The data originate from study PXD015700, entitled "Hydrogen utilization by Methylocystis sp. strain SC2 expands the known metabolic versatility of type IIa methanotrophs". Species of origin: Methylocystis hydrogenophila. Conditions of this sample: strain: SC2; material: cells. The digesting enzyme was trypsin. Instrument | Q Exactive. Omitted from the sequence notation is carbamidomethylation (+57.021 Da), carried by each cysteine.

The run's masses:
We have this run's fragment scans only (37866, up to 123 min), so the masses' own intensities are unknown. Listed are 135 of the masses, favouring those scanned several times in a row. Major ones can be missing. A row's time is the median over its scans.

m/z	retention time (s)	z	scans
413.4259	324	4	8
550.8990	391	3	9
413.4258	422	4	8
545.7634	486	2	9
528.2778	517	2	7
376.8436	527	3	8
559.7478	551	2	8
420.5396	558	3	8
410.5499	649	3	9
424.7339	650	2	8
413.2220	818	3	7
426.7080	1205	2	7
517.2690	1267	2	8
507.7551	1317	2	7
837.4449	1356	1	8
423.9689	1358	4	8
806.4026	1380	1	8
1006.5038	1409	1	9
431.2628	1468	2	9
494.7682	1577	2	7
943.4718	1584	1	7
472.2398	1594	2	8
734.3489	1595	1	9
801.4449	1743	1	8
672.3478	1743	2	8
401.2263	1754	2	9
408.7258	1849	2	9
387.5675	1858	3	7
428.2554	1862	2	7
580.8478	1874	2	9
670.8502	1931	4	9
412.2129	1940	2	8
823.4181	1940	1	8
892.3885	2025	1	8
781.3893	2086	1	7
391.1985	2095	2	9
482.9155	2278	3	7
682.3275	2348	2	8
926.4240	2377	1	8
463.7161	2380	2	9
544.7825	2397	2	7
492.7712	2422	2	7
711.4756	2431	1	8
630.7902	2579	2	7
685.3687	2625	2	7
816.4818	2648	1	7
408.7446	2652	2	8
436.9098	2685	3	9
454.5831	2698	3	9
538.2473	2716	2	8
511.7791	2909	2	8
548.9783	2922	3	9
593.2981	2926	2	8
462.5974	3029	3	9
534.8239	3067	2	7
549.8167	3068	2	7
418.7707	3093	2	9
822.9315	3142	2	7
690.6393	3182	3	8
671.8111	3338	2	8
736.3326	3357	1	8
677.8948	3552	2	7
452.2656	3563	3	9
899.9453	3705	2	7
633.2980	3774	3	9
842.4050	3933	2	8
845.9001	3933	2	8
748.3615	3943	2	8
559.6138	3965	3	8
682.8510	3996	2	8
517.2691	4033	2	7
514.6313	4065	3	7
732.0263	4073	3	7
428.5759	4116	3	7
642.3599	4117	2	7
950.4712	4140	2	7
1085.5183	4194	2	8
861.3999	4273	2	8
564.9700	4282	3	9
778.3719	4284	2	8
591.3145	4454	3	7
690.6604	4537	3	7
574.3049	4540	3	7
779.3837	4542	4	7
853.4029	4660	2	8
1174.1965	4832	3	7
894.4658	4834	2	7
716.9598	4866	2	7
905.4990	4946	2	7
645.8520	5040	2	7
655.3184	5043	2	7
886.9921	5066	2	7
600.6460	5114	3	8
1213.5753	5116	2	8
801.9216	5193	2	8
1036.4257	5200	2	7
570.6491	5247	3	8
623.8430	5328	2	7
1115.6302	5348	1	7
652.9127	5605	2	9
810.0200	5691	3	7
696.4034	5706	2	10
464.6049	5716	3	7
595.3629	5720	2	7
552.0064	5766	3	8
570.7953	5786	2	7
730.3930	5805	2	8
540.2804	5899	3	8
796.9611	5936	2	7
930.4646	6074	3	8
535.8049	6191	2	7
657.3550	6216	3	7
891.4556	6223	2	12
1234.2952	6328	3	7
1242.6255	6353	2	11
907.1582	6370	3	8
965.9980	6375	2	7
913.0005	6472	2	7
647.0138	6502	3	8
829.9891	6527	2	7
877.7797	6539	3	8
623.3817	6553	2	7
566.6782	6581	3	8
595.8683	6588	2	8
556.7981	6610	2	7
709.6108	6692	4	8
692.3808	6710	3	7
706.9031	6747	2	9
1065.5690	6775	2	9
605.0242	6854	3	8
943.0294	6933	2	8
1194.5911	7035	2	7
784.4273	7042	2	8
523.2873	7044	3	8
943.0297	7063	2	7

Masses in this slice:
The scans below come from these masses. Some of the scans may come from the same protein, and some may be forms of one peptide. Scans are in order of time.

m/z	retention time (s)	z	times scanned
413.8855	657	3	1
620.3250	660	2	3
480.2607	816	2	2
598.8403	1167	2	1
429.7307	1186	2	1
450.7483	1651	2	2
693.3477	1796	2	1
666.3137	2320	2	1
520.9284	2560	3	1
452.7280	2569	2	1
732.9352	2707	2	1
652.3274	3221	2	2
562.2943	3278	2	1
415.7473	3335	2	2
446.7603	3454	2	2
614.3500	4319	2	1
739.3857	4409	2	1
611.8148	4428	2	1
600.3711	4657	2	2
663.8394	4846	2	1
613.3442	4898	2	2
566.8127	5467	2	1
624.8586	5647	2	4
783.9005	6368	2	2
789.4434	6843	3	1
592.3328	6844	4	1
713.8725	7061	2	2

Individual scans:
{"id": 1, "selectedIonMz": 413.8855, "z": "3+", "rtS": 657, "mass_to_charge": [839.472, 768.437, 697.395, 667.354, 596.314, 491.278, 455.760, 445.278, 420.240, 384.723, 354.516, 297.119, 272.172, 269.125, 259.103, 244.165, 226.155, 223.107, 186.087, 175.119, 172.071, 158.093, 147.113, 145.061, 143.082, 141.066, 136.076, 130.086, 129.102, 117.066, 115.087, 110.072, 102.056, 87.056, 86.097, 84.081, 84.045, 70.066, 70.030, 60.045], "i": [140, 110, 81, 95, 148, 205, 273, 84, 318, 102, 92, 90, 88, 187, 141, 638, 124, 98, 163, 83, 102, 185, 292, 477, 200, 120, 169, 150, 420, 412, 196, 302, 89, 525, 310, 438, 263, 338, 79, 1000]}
Assignments:
mz,ion
147.113,y1 +K
244.165,y2 +P
697.395,y6
768.437,y7 +A
384.723,y7^2
839.472,y8 +A
420.240,y8^2
455.760,y9^2 +A
491.278,y10^2 +A
145.061,b2 +SG
259.103,b3 +N
129.102,y1-H2O
130.086,y1-NH3
226.155,y2-H2O
60.045,a1
117.066,a2
115.087,int AA-CO
143.082,int AA
158.093,int NA-CO
172.071,int GN
186.087,int NA
70.066,imm(P)
84.045,imm(E-H2O)
84.081,imm(K-NH3)
87.056,imm(N)
102.056,imm(E)
Suggested sequence: SGNAAAAARPEPK
Confidence: 99%
Protein: FMN-binding protein (nosR, A0A9W6GYX7, Methylocystis echinoides)

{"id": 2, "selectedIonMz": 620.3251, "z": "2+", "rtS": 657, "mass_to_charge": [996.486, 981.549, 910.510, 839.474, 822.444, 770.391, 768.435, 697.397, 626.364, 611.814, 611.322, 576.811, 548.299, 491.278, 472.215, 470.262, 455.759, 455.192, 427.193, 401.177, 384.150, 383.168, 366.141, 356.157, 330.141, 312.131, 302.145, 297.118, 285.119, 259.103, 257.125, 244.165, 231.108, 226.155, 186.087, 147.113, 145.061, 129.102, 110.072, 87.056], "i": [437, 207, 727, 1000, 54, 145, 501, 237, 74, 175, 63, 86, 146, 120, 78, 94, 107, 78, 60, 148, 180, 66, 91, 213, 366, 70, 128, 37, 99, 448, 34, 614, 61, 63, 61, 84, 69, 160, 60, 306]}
Same neutral mass as scan 1, at another charge and at about the same time. Recurring here: scan 1's b3, y1, y2, y6, y7, y8, y9^2 and y10^2.
Assignments:
mz,ion
147.113,y1 +K
244.165,y2 +P
470.262,y4 +PE
626.364,y5 +R
697.397,y6 +A
768.435,y7 +A
839.474,y8 +A
910.510,y9 +A
455.759,y9^2
981.549,y10 +A
491.278,y10^2
548.299,y11^2 +N
576.811,y12^2 +G
145.061,b2 +SG
259.103,b3 +N
330.141,b4 +A
401.177,b5 +A
472.215,b6 +A
770.391,b9 +AAR
996.486,b11 +PE
129.102,y1-H2O
226.155,y2-H2O
822.444,y8-NH3
312.131,b4-H2O
383.168,b5-H2O
384.150,b5-NH3
455.192,b6-NH3
231.108,a3
302.145,a4
611.322,prec-H2O^2
611.814,prec-NH3^2
186.087,int NA
257.125,int NAA
87.056,imm(N)
Suggested sequence: SGNAAAAARPEPK
Confidence: 99%
Protein: FMN-binding protein (nosR, A0A9W6GYX7, Methylocystis echinoides)

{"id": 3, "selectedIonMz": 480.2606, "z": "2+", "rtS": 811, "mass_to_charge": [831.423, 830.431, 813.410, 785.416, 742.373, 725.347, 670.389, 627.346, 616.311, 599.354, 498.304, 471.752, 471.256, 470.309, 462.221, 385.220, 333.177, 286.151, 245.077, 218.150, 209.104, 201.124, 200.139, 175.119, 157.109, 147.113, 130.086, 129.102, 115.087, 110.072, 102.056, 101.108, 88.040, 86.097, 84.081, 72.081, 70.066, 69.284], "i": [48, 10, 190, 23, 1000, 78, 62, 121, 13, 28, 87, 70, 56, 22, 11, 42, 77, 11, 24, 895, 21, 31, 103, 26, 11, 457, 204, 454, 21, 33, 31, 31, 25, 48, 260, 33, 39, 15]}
Assignments:
mz,ion
147.113,y1 +K
218.150,y2 +A
333.177,y3 +D
462.221,y4 +E
286.151,b2 +RE
385.220,b3 +V
498.304,b4 +I
627.346,b5 +E
742.373,b6 +D
813.410,b7 +A
129.102,y1-H2O
130.086,y1-NH3
200.139,y2-H2O
201.124,y2-NH3
725.347,b6-NH3
470.309,a4
599.354,a5
785.416,a7
471.256,prec-H2O^2
471.752,prec-NH3^2
245.077,int ED
72.081,imm(V)
84.081,imm(K-NH3)
86.097,imm(L/I)
88.040,imm(D)
101.108,imm(K)
102.056,imm(E)
Suggested sequence: REVIEDAK
Confidence: 99%
Protein: Small ribosomal subunit protein uS7 (rpsG, A0A3G8M872, Methylocystis rosea)

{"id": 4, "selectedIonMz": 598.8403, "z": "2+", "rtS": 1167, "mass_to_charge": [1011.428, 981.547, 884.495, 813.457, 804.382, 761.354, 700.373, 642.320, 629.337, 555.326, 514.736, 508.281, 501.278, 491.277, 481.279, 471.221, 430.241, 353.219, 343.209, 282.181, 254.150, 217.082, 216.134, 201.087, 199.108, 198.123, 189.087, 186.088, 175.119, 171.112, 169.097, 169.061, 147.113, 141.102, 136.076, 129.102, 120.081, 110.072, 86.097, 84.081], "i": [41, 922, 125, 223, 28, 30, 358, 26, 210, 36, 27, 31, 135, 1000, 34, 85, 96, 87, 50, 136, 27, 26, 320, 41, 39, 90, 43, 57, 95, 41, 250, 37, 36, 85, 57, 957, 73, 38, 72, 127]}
Assignments:
mz,ion
175.119,y1 +R
343.209,y3 +PA
430.241,y4 +S
501.278,y5 +A
629.337,y6 +Q
700.373,y7 +A
813.457,y8 +L
884.495,y9 +A
981.547,y10 +P
491.277,y10^2
555.326,y11^2 +K
216.134,b2 +SK
198.123,b2-H2O
199.108,b2-NH3
141.102,int PA-CO
169.097,int PA
282.181,int PAL
353.219,int PALA
481.279,int PALAQ
84.081,imm(K-NH3)
86.097,imm(L/I)
Suggested sequence: SKPALAQASPAR
Confidence: 99%
Protein: FMN-binding protein (nosR, A0A9W6GYX7, Methylocystis echinoides)

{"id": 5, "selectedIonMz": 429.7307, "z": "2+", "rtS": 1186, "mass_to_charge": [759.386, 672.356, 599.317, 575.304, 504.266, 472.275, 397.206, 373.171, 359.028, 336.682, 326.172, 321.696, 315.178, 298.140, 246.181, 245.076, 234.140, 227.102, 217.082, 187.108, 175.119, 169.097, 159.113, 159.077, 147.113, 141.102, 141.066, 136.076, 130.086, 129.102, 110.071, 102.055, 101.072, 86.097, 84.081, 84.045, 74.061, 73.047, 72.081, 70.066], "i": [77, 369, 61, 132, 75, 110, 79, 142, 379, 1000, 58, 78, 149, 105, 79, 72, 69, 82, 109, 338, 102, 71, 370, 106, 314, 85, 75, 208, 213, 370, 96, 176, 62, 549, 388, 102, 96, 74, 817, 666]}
Assignments:
mz,ion
147.113,y1 +K
504.266,y4 +EVE
575.304,y5 +A
672.356,y6 +P
336.682,y6^2
759.386,y7 +S
187.108,b2 +VS
129.102,y1-H2O
130.086,y1-NH3
169.097,b2-H2O
159.113,a2
298.140,int PAE
397.206,int PAEV
70.066,imm(P)
72.081,imm(V)
84.045,imm(E-H2O)
84.081,imm(K-NH3)
102.055,imm(E)
Suggested sequence: VSPAEVEK
Confidence: 98%
Protein: Acyl-CoA synthetase (F7D13_02060, A0ABX6EDR2, Methylocystis rosea)

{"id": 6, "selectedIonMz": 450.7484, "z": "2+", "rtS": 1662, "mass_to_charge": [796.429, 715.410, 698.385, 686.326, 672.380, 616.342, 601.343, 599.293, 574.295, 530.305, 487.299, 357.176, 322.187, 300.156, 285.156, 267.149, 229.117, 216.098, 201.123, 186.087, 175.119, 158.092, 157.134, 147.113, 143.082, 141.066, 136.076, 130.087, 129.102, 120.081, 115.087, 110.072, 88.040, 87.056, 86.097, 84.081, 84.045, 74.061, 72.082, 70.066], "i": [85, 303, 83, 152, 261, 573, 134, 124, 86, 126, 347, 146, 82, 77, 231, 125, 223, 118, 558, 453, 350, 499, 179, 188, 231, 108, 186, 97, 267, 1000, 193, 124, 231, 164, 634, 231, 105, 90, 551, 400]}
Assignments:
mz,ion
175.119,y1 +R
487.299,y5
616.342,y6 +E
715.410,y7 +V
186.087,b2 +NA
285.156,b3 +V
698.385,y7-NH3
87.056,a1
158.092,a2
115.087,int AA-CO
143.082,int AA
201.123,int VE-CO
229.117,int VE
300.156,int AVE
357.176,int AVEG
72.082,imm(V)
84.045,imm(E-H2O)
86.097,imm(L/I)
Suggested sequence: NAVEGIAAR
Confidence: 98%
Protein: histidine kinase (F7D13_00670, A0ABX6ED63, Methylocystis rosea)

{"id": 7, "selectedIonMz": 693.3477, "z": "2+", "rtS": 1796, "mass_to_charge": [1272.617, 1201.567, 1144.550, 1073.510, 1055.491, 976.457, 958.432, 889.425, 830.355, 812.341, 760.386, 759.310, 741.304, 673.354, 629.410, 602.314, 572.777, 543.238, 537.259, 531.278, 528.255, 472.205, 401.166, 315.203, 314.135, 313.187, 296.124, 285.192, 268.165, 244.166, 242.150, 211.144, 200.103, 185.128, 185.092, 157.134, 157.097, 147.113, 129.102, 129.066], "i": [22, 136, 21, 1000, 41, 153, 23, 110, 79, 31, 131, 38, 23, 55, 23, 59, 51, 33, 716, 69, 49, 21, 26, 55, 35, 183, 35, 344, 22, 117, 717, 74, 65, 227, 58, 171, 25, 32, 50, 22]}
Assignments:
mz,ion
147.113,y1 +K
244.166,y2 +P
315.203,y3 +A
531.278,y5 +SE
602.314,y6 +A
673.354,y7 +A
760.386,y8 +S
889.425,y9 +E
976.457,y10 +S
1073.510,y11 +P
537.259,y11^2
1144.550,y12 +A
572.777,y12^2
1201.567,y13 +G
1272.617,y14 +A
185.128,b2 +LA
242.150,b3 +G
313.187,b4 +A
129.102,y1-H2O
1055.491,y11-H2O
528.255,y11-H2O^2
157.134,a2
285.192,a4
129.066,int AG
157.097,int PS-CO
185.092,int PS
200.103,int AGA
296.124,int PSE-H2O
314.135,int PSE
401.166,int PSES
472.205,int PSESA
543.238,int PSESAA
Suggested sequence: LAGAPSESAASEAPK
Confidence: 99%
Protein: FMN-binding protein (nosR, A0A9W6GYX7, Methylocystis echinoides)

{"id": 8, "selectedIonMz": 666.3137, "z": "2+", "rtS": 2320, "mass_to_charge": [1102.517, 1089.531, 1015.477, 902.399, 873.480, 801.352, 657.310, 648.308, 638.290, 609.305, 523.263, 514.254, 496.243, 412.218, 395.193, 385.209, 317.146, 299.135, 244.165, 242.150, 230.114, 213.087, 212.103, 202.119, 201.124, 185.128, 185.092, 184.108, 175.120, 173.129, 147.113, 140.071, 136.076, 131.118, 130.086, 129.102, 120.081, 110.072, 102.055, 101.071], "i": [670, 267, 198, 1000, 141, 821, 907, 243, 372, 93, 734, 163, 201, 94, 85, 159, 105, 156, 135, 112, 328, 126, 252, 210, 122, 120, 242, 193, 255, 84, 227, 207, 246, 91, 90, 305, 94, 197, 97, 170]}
Assignments:
mz,ion
175.120,y1 +R
523.263,y5
638.290,y6 +D
801.352,y7 +Y
902.399,y8 +T
1015.477,y9 +L
1102.517,y10 +S
230.114,b2 +QT
317.146,b3 +S
212.103,b2-H2O
213.087,b2-NH3
299.135,b3-H2O
412.218,b4-H2O
514.254,b5-NH3
101.071,a1
202.119,a2
657.310,prec-H2O^2
173.129,int SL-CO
201.124,int SL
136.076,imm(Y)
Suggested sequence: QTSLTYDGGAYR
Confidence: 99%
Protein: Alpha-E domain-containing protein (F7D13_05975, A0ABX6EG92, Methylocystis rosea)

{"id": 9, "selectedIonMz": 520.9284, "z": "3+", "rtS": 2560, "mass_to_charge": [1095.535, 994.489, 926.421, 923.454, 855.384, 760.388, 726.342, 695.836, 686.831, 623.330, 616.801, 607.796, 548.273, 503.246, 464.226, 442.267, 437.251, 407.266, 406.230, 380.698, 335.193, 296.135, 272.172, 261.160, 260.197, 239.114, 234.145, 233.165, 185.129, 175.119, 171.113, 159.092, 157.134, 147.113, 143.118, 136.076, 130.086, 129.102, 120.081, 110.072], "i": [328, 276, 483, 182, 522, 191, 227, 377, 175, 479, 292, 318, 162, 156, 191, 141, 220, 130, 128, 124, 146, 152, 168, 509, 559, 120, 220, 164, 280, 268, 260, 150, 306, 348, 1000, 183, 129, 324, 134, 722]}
Assignments:
mz,ion
175.119,y1 +R
437.251,y3 +VY
623.330,y4 +W
760.388,y5 +H
380.698,y5^2
923.454,y6 +Y
994.489,y7 +A
1095.535,y8 +T
548.273,y8^2
616.801,y9^2 +H
695.836,y11^2 +SA
464.226,y11^3
171.113,b2 +AV
607.796,y9-H2O^2
686.831,y11-H2O^2
143.118,a2
239.114,int HT
296.135,int SAH
110.072,imm(H)
136.076,imm(Y)
159.092,imm(W)
Suggested sequence: AVSAHTAYHWVYR
Confidence: 99%
Protein: Alpha-E domain-containing protein (F7D13_05975, A0ABX6EG92, Methylocystis rosea)

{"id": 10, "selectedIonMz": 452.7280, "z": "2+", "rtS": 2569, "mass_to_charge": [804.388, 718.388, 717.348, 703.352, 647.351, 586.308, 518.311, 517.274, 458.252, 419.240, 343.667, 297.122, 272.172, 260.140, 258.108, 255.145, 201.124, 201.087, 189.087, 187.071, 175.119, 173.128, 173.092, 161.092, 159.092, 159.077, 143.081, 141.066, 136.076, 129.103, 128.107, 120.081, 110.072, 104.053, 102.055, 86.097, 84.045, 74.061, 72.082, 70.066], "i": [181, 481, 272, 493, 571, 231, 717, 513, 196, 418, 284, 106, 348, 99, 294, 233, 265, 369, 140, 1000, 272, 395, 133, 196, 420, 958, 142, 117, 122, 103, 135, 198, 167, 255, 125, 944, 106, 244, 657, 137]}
Assignments:
mz,ion
175.119,y1 +R
272.172,y2 +P
419.240,y3 +F
518.311,y4 +V
647.351,y5 +E
718.388,y6 +A
187.071,b2 +DA
258.108,b3 +A
255.145,y2-NH3
159.077,a2
143.081,int AA
173.092,int AE-CO
201.087,int AE
70.066,imm(P)
72.082,imm(V)
84.045,imm(E-H2O)
102.055,imm(E)
120.081,imm(F)
Suggested sequence: DAAEVFPR
Confidence: 99%
Protein: histidine kinase (F7D13_00670, A0ABX6ED63, Methylocystis rosea)

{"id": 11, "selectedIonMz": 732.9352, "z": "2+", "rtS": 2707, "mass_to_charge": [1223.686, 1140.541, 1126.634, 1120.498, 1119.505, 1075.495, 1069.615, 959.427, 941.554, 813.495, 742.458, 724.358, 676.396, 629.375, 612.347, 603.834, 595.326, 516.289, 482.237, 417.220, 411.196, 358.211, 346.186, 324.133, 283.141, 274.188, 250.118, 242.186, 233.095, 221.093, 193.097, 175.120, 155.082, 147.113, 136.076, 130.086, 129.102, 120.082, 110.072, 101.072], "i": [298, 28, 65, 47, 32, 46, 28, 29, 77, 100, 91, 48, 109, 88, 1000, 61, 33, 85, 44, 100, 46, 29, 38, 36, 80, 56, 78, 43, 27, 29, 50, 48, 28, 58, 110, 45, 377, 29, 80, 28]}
Assignments:
mz,ion
175.120,y1 +R
346.186,y4 +GGG
417.220,y5 +A
516.289,y6 +V
629.375,y7 +L
742.458,y8 +L
813.495,y9 +A
941.554,y10 +Q
1069.615,y11 +Q
1126.634,y12 +G
1223.686,y13 +P
612.347,y13^2
676.396,y14^2 +K
242.186,b2 +LK
603.834,y13-NH3^2
155.082,int PG
283.141,int PGQ
411.196,int PGQQ
482.237,int PGQQA
101.072,imm(Q)
Suggested sequence: LKPGQQALLVAGGGR
Confidence: 99%
Protein: FMN-binding protein (nosR, A0A9W6GYX7, Methylocystis echinoides)

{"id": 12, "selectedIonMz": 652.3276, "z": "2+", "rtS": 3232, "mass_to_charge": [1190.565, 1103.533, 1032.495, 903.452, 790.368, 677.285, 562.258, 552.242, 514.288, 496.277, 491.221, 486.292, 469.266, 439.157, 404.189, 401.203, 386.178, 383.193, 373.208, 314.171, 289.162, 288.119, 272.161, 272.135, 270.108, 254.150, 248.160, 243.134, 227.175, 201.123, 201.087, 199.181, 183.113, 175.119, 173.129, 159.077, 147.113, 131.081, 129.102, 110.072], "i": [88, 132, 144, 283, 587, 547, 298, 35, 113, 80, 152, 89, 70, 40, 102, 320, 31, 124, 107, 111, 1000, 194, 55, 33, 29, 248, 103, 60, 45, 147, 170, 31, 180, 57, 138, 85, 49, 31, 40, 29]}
Assignments:
mz,ion
175.119,y1 +R
289.162,y2 +N
404.189,y3 +N(+0.98)
491.221,y4 +S
562.258,y5 +A
677.285,y6 +D
790.368,y7 +L
903.452,y8 +L
1032.495,y9 +E
1103.533,y10 +A
1190.565,y11 +S
201.123,b2 +LS
272.161,b3 +A
401.203,b4 +E
514.288,b5 +L
272.135,y2-NH3
386.178,y3-H2O
183.113,b2-H2O
254.150,b3-H2O
383.193,b4-H2O
496.277,b5-H2O
173.129,a2
373.208,a4
486.292,a5
131.081,int SA-CO
159.077,int SA
199.181,int LL-CO
201.087,int AE
227.175,int LL
243.134,int EL
270.108,int SAE-H2O
288.119,int SAE
314.171,int AEL
Suggested sequence: LSAELLDASN(+0.98)NR
Confidence: 99%
Protein: Small ribosomal subunit protein uS7 (rpsG, A0A3G8M872, Methylocystis rosea)

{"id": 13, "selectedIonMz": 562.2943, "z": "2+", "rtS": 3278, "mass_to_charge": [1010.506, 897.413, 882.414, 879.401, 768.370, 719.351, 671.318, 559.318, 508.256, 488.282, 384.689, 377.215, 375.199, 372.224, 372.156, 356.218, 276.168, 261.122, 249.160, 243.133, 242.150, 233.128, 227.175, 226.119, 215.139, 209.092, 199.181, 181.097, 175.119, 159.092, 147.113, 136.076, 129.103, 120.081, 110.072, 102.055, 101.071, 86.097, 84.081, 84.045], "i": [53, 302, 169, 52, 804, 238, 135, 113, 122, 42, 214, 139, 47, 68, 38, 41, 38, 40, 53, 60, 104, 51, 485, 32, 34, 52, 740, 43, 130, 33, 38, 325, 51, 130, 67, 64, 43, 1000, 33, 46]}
Assignments:
mz,ion
175.119,y1 +R
276.168,y2 +T
377.215,y3 +T
508.256,y4 +M
671.318,y5 +Y
768.370,y6 +P
384.689,y6^2
897.413,y7 +E
1010.506,y8 +L
227.175,b2 +LL
356.218,b3 +E
879.401,y7-H2O
199.181,a2
215.139,int LE-CO
233.128,int PY-CO
243.133,int LE
261.122,int PY
84.045,imm(E-H2O)
86.097,imm(L/I)
102.055,imm(E)
136.076,imm(Y)
Suggested sequence: LLEPYMTTR
Confidence: 99%
Protein: histidine kinase (F7D13_00670, A0ABX6ED63, Methylocystis rosea)

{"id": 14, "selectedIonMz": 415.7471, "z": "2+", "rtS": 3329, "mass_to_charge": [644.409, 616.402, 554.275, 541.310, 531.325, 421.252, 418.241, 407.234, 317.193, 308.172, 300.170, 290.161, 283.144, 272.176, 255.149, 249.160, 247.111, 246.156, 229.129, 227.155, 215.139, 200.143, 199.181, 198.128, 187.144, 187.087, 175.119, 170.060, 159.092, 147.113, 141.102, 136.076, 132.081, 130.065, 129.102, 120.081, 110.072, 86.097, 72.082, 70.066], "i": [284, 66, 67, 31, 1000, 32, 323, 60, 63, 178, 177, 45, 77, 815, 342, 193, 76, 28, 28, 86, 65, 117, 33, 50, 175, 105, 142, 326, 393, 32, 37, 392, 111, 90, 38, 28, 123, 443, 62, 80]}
Assignments:
mz,ion
175.119,y1 +R
246.156,y2 +A
317.193,y3 +A
418.241,y4 +T
531.325,y5 +I
644.409,y6 +I
300.170,b2 +WI
229.129,y2-NH3
272.176,a2
407.234,prec-NH3^2
187.144,int IT-CO
215.139,int IT
86.097,imm(L/I)
159.092,imm(W)
Suggested sequence: WIITAAR
Confidence: 99%
Protein: Small ribosomal subunit protein uS7 (rpsG, A0A3G8M872, Methylocystis rosea)

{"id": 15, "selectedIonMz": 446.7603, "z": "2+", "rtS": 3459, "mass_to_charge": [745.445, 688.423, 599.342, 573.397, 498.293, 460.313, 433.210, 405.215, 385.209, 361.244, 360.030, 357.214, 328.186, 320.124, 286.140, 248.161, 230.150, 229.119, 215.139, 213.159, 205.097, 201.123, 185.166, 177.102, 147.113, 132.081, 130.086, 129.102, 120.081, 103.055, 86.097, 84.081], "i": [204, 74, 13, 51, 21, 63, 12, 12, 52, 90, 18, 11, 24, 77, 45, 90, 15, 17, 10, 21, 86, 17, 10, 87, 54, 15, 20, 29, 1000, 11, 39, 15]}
Assignments:
mz,ion
147.113,y1 +K
248.161,y2 +T
361.244,y3 +L
460.313,y4 +V
573.397,y5 +I
688.423,y6 +D
745.445,y7 +G
205.097,b2 +FG
320.124,b3 +D
433.210,b4 +I
129.102,y1-H2O
130.086,y1-NH3
230.150,y2-H2O
177.102,a2
405.215,a4
185.166,int IV-CO
201.123,int DI-CO
213.159,int IV
215.139,int LT
229.119,int DI
286.140,int GDI
328.186,int DIV
385.209,int GDIV
84.081,imm(K-NH3)
86.097,imm(L/I)
120.081,imm(F)
Suggested sequence: FGDIVLTK
Confidence: 99%
Protein: Small ribosomal subunit protein uS7 (rpsG, A0A3G8M872, Methylocystis rosea)

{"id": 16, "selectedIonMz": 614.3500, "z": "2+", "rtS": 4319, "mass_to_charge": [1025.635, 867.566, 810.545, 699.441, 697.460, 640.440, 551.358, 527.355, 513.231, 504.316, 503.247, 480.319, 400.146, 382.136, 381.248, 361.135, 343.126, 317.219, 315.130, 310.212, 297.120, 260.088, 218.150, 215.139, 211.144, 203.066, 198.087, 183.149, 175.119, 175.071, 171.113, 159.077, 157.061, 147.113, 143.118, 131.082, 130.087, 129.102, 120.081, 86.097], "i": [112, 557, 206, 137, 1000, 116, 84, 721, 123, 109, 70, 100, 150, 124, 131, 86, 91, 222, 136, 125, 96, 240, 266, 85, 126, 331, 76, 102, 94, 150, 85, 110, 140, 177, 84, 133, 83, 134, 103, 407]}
Assignments:
mz,ion
147.113,y1 +K
218.150,y2 +A
317.219,y3 +V
527.355,y5 +PI
640.440,y6 +L
697.460,y7 +G
810.545,y8 +L
867.566,y9 +G
1025.635,y11 +GT
203.066,b2 +SD
260.088,b3 +G
361.135,b4 +T
129.102,y1-H2O
130.087,y1-NH3
504.316,y11-H2O^2
343.126,b4-H2O
400.146,b5-H2O
513.231,b6-H2O
175.071,a2
131.082,int GT-CO
143.118,int GL-CO
159.077,int GT
171.113,int GL
183.149,int LP-CO
211.144,int LP
310.212,int PIV
381.248,int LGLP
86.097,imm(L/I)
Suggested sequence: SDGTGLGLPIVAK
Confidence: 99%
Protein: histidine kinase (F7D13_00670, A0ABX6ED63, Methylocystis rosea)

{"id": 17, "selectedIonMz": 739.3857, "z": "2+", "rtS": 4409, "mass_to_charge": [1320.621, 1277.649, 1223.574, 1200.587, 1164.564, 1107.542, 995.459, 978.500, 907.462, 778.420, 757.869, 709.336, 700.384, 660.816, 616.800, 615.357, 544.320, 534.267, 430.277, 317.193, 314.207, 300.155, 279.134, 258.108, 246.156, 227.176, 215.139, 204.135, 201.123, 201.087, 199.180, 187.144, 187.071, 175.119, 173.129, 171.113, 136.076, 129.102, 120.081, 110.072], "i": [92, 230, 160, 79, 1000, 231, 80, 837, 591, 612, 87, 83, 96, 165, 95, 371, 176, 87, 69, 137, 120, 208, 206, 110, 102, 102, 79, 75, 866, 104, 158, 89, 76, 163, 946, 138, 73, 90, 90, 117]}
Assignments:
mz,ion
175.119,y1 +R
246.156,y2 +A
317.193,y3 +A
430.277,y4 +L
544.320,y5 +N
615.357,y6 +A
778.420,y7 +Y
907.462,y8 +E
978.500,y9 +A
1107.542,y10 +E
1164.564,y11 +G
1277.649,y12 +L
201.123,b2 +SL
314.207,b3 +L
173.129,a2
171.113,int LG
187.071,int GE
199.180,int LL-CO
201.087,int EA
227.176,int LL
258.108,int GEA
300.155,int LGE
136.076,imm(Y)
Suggested sequence: SLLGEAEYANLAAR
Confidence: 99%
Protein: FMN-binding protein (nosR, A0A9W6GYX7, Methylocystis echinoides)

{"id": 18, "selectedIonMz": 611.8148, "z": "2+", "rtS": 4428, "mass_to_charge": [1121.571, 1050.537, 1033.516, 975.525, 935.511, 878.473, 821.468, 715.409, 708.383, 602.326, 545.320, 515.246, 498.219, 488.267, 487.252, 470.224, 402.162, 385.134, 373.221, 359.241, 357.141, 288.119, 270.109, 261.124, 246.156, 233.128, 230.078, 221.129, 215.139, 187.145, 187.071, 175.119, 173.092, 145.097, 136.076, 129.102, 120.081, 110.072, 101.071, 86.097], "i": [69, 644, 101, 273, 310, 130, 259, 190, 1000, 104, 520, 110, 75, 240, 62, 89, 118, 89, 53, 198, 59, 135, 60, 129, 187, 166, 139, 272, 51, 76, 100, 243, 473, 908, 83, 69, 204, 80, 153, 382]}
Assignments:
mz,ion
175.119,y1 +R
246.156,y2 +A
359.241,y3 +L
545.320,y4 +W
708.383,y5 +Y
821.468,y6 +L
935.511,y7 +N
1050.537,y8 +D
1121.571,y9 +A
173.092,b2 +TA
288.119,b3 +D
402.162,b4 +N
515.246,b5 +L
1033.516,y8-NH3
270.109,b3-H2O
385.134,b4-NH3
498.219,b5-NH3
145.097,a2
487.252,a5
187.071,int AD
230.078,int DN
86.097,imm(L/I)
136.076,imm(Y)
Suggested sequence: TADNLYWLAR
Confidence: 99%
Protein: Alpha-E domain-containing protein (F7D13_05975, A0ABX6EG92, Methylocystis rosea)

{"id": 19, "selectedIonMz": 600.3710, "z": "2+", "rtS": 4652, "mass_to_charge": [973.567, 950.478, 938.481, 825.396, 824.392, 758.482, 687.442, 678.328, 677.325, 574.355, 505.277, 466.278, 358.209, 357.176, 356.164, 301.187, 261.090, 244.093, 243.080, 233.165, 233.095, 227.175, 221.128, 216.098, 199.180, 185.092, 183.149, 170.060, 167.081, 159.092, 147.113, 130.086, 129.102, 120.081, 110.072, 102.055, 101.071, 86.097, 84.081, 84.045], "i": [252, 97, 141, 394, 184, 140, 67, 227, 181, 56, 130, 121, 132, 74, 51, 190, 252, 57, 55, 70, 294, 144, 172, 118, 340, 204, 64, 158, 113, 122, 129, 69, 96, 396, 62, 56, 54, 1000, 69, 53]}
Assignments:
mz,ion
147.113,y1 +K
574.355,y5
687.442,y6 +L
758.482,y7 +A
973.567,y9 +SQ
227.175,b2 +LL
129.102,y1-H2O
130.086,y1-NH3
199.180,a2
84.045,imm(Q-NH3)
84.081,imm(K-NH3)
86.097,imm(L/I)
101.071,imm(Q)
Suggested sequence: LLSQALTNIVK
Confidence: 99%
Protein: histidine kinase (F7D13_00670, A0ABX6ED63, Methylocystis rosea)

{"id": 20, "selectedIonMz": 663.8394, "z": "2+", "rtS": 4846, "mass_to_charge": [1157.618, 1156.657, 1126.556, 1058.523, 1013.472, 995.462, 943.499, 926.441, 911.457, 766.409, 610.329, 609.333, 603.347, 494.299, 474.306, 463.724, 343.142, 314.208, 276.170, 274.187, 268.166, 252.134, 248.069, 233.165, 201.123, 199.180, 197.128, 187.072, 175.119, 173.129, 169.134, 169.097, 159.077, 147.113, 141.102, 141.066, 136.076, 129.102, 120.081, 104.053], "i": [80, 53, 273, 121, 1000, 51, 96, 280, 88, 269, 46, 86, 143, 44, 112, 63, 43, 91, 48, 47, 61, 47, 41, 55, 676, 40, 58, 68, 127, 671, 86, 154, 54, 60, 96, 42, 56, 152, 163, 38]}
Assignments:
mz,ion
175.119,y1 +R
274.187,y2 +V
474.306,y4 +SI
603.347,y5 +E
766.409,y6 +Y
926.441,y7 +C
463.724,y7^2
1013.472,y8 +S
1126.556,y9 +I
201.123,b2 +SL
314.208,b3 +I
995.462,y8-H2O
173.129,a2
248.069,int SC
136.076,imm(Y)
Suggested sequence: SLISCYESIVR
Confidence: 99%
Protein: Alpha-E domain-containing protein (F7D13_05975, A0ABX6EG92, Methylocystis rosea)

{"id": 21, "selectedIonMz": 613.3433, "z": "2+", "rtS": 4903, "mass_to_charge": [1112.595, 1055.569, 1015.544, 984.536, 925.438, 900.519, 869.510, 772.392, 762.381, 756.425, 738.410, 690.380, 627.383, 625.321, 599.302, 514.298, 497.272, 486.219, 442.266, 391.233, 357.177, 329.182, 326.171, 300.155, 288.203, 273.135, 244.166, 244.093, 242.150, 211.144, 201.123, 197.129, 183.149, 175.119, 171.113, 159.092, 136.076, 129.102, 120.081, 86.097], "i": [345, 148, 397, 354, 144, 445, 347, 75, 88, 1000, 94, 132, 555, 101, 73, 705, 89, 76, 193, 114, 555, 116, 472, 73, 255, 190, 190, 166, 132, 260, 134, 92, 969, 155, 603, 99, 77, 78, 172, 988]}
Assignments:
mz,ion
244.166,y2 +PK
391.233,y3 +F
690.380,y6 +AVE
900.519,y8 +PI
1015.544,y9 +D
211.144,b2 +PI
326.171,b3 +D
129.102,y1-H2O
183.149,a2
300.155,int AVE
86.097,imm(L/I)
120.081,imm(F)
Suggested sequence: PIDPIAVEFPK
Confidence: 98%
Protein: histidine kinase (F7D13_00670, A0ABX6ED63, Methylocystis rosea)

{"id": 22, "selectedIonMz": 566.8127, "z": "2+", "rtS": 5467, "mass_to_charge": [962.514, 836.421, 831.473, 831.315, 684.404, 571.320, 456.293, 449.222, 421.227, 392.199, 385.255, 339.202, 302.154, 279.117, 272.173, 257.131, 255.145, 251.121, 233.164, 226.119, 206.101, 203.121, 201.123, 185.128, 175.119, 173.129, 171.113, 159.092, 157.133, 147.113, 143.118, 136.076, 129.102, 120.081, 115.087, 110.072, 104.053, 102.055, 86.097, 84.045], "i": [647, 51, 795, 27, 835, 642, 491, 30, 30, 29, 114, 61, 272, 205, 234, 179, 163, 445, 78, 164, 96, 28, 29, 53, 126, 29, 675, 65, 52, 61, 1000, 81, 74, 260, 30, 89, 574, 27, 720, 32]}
Assignments:
mz,ion
175.119,y1 +R
272.173,y2 +P
385.255,y3 +L
456.293,y4 +A
571.320,y5 +D
684.404,y6 +L
831.473,y7 +F
962.514,y8 +M
171.113,b2 +AV
302.154,b3 +M
449.222,b4 +F
255.145,y2-NH3
143.118,a2
421.227,a4
157.133,int AL-CO
185.128,int AL
251.121,int MF-CO
279.117,int MF
392.199,int MFL
86.097,imm(L/I)
104.053,imm(M)
120.081,imm(F)
Suggested sequence: AVMFLDALPR
Confidence: 99%
Protein: Acyl-CoA synthetase (F7D13_02060, A0ABX6EDR2, Methylocystis rosea)

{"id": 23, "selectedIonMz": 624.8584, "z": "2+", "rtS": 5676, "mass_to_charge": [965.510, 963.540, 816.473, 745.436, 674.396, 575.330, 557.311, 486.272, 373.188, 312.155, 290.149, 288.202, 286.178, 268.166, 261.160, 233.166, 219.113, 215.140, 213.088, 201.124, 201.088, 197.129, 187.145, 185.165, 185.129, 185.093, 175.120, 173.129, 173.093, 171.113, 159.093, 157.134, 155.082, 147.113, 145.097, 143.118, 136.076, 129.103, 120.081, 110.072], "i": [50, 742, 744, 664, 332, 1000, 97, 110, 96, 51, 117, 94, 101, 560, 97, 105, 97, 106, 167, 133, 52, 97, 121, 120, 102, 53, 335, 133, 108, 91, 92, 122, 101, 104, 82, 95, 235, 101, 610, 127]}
Assignments:
mz,ion
175.120,y1 +R
745.436,y7
816.473,y8 +A
963.540,y9 +F
173.093,b2 +AT
286.178,b3 +I
575.330,b6 +FAA
674.396,b7 +V
155.082,b2-H2O
268.166,b3-H2O
486.272,b5-H2O
557.311,b6-H2O
145.097,a2
143.118,int AV-CO
171.113,int AV
187.145,int TI-CO
197.129,int VP
215.140,int TI
219.113,int FA
233.166,int IF-CO
261.160,int IF
290.149,int FAA
120.081,imm(F)
Suggested sequence: ATIFAAVPGVFR
Confidence: 99%
Protein: Acyl-CoA synthetase (F7D13_02060, A0ABX6EDR2, Methylocystis rosea)

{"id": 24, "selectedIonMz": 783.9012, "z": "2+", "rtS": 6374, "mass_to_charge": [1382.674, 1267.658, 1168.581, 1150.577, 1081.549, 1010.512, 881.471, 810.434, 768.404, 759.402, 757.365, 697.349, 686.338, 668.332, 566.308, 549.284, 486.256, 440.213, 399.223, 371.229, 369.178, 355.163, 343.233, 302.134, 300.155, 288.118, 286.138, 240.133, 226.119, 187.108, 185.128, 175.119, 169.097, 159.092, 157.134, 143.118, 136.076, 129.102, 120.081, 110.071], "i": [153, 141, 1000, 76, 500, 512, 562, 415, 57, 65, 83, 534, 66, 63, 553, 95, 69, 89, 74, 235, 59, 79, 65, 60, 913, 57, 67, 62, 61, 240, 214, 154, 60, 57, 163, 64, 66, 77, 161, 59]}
Assignments:
mz,ion
175.119,y1 +R
566.308,y4 +PFF
697.349,y5 +M
810.434,y6 +I
881.471,y7 +A
1010.512,y8 +E
1081.549,y9 +A
1168.581,y10 +S
1267.658,y11 +V
1382.674,y12 +D
185.128,b2 +LA
300.155,b3 +D
399.223,b4 +V
486.256,b5 +S
686.338,b7 +AE
757.365,b8 +A
549.284,y4-NH3
1150.577,y10-H2O
157.134,a2
371.229,a4
169.097,int VS-H2O
187.108,int VS
286.138,int ADV
288.118,int SAE
302.134,int DVS
120.081,imm(F)
Suggested sequence: LADVSAEAIMPFFR
Confidence: 99%
Protein: Histidinol-phosphatase (hisN, A0ABX6ELN9, Methylocystis rosea)

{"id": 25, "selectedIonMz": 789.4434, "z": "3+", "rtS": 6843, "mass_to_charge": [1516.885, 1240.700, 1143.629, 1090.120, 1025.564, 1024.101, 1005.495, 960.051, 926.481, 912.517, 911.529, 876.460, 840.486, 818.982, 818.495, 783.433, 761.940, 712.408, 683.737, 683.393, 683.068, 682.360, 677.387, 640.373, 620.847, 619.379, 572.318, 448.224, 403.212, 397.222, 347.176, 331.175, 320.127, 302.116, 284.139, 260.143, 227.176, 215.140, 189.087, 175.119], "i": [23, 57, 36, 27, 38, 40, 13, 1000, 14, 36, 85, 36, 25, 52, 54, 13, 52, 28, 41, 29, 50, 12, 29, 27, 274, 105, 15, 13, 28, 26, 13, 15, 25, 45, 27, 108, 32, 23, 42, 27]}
Assignments:
mz,ion
175.119,y1 +R
403.212,y3 +MP
619.379,y10^2
712.408,y12^2 +AD
761.940,y13^2 +V
911.529,y15^2 +WL
960.051,y16^2 +P
1024.101,y17^2 +K
683.068,y17^3
189.087,b2 +TS
320.127,b3 +M
448.224,b4 +K
302.116,b3-H2O
926.481,b8-NH3
783.433,prec-H2O^3
227.176,int LL
260.143,int MK
284.139,int PW
347.176,int SMK
397.222,int PWL
682.360,int PWLVAD
Suggested sequence: TSMKPWLVADLLILRPEMPR
Confidence: 99%
Protein: Alpha-E domain-containing protein (F7D13_05975, A0ABX6EG92, Methylocystis rosea)

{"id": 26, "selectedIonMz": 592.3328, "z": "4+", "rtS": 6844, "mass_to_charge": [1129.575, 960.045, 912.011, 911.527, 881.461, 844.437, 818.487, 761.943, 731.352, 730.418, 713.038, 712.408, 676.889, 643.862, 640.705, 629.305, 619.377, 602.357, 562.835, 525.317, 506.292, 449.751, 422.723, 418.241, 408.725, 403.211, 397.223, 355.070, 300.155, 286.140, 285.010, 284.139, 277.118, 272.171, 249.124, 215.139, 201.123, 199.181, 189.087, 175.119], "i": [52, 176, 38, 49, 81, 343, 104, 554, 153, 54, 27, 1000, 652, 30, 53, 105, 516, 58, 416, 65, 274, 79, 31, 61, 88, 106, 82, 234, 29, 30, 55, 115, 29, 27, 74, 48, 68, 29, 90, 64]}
Same neutral mass as scan 25, in a different charge state and at about the same time. Shared peaks include scan 25's b2, y1, y3, y10^2, y12^2, y13^2, y15^2 and y16^2.
Assignments:
mz,ion
175.119,y1 +R
272.171,y2 +P
403.211,y3 +M
629.305,y5 +PE
449.751,y7^2 +LR
506.292,y8^2 +I
562.835,y9^2 +L
619.377,y10^2 +L
676.889,y11^2 +D
712.408,y12^2 +A
761.943,y13^2 +V
818.487,y14^2 +L
911.527,y15^2 +W
960.045,y16^2 +P
189.087,b2 +TS
731.352,b6
844.437,b7 +L
422.723,b7^2
1129.575,b10 +VAD
881.461,y7-NH3
284.139,int PW
286.140,int VAD
300.155,int ADL
397.223,int PWL
525.317,int KPWL
Suggested sequence: TSMKPWLVADLLILRPEMPR
Confidence: 99%
Protein: Alpha-E domain-containing protein (F7D13_05975, A0ABX6EG92, Methylocystis rosea)

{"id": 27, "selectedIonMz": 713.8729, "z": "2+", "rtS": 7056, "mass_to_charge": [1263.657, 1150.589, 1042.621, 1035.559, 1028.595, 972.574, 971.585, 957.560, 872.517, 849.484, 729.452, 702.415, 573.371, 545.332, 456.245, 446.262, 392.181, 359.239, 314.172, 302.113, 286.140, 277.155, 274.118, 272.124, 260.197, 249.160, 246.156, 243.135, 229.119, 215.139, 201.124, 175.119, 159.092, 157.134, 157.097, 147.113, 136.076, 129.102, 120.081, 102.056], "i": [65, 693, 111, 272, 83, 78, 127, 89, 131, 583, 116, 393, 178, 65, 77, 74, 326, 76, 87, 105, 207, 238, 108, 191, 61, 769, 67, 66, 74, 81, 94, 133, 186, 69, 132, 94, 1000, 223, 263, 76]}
Assignments:
mz,ion
175.119,y1 +R
246.156,y2 +A
359.239,y3 +L
573.371,y5 +TI
702.415,y6 +E
849.484,y7 +F
1035.559,y8 +W
1150.589,y9 +D
277.155,b2 +YL
392.181,b3 +D
249.160,a2
201.124,int LD-CO
215.139,int TI
229.119,int LD
274.118,int DW-CO
302.113,int DW
102.056,imm(E)
120.081,imm(F)
136.076,imm(Y)
159.092,imm(W)
Suggested sequence: YLDWFETILAR
Confidence: 99%
Protein: Glutathione S-transferase (F7D13_13665, A0ABX6EM43, Methylocystis rosea)

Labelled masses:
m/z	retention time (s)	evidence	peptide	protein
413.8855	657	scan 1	SGNAAAAARPEPK	nosR
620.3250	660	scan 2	SGNAAAAARPEPK	nosR
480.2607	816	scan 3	REVIEDAK	rpsG
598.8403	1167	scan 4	SKPALAQASPAR	nosR
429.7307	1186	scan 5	VSPAEVEK	Acyl-CoA synthetase (A0ABX6EDR2)
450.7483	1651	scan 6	NAVEGIAAR	histidine kinase (A0ABX6ED63)
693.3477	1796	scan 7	LAGAPSESAASEAPK	nosR
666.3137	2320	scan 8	QTSLTYDGGAYR	Alpha-E domain-containing protein (A0ABX6EG92)
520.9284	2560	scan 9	AVSAHTAYHWVYR	Alpha-E domain-containing protein (A0ABX6EG92)
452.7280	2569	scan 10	DAAEVFPR	histidine kinase (A0ABX6ED63)
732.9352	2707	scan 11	LKPGQQALLVAGGGR	nosR
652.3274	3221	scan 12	LSAELLDASN(+0.98)NR	rpsG
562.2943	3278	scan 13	LLEPYMTTR	histidine kinase (A0ABX6ED63)
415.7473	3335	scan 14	WIITAAR	rpsG
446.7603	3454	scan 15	FGDIVLTK	rpsG
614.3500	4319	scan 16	SDGTGLGLPIVAK	histidine kinase (A0ABX6ED63)
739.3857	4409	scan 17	SLLGEAEYANLAAR	nosR
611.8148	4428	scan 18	TADNLYWLAR	Alpha-E domain-containing protein (A0ABX6EG92)
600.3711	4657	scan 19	LLSQALTNIVK	histidine kinase (A0ABX6ED63)
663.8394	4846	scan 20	SLISCYESIVR	Alpha-E domain-containing protein (A0ABX6EG92)
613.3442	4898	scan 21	PIDPIAVEFPK	histidine kinase (A0ABX6ED63)
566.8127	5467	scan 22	AVMFLDALPR	Acyl-CoA synthetase (A0ABX6EDR2)
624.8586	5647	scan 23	ATIFAAVPGVFR	Acyl-CoA synthetase (A0ABX6EDR2)
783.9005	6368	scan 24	LADVSAEAIMPFFR	hisN
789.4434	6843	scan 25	TSMKPWLVADLLILRPEMPR	Alpha-E domain-containing protein (A0ABX6EG92)
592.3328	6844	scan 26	TSMKPWLVADLLILRPEMPR	Alpha-E domain-containing protein (A0ABX6EG92)
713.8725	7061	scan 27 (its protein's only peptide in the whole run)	YLDWFETILAR	Glutathione S-transferase (A0ABX6EM43) (rests on one peptide)

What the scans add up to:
- Scans 1, 2, 4, 7, 11 and 17: 5 peptides of FMN-binding protein (nosR, A0A9W6GYX7, Methylocystis echinoides). These scans cover residues 138-152, 189-201, 223-251 and 676-687 of its 694 residues.
- Scans 3, 12, 14 and 15: 4 peptides of Small ribosomal subunit protein uS7 (rpsG, A0A3G8M872, Methylocystis rosea). These scans cover residues 10-25, 103-109 and 120-131 of its 156 residues.
- Scans 5, 22 and 23: 3 peptides of Acyl-CoA synthetase (F7D13_02060, A0ABX6EDR2, Methylocystis rosea). These scans cover residues 247-258, 415-422 and 481-490 of its 502 residues.
- Scans 6, 10, 13, 16, 19 and 21: 6 peptides of histidine kinase (F7D13_00670, A0ABX6ED63, Methylocystis rosea). These scans cover residues 264-274, 448-455, 621-640 and 681-702 of its 762 residues.
- Scans 8, 9, 18, 20, 25 and 26: 5 peptides of Alpha-E domain-containing protein (F7D13_05975, A0ABX6EG92, Methylocystis rosea). These scans cover residues 5-14, 142-153 and 209-252 of its 315 residues.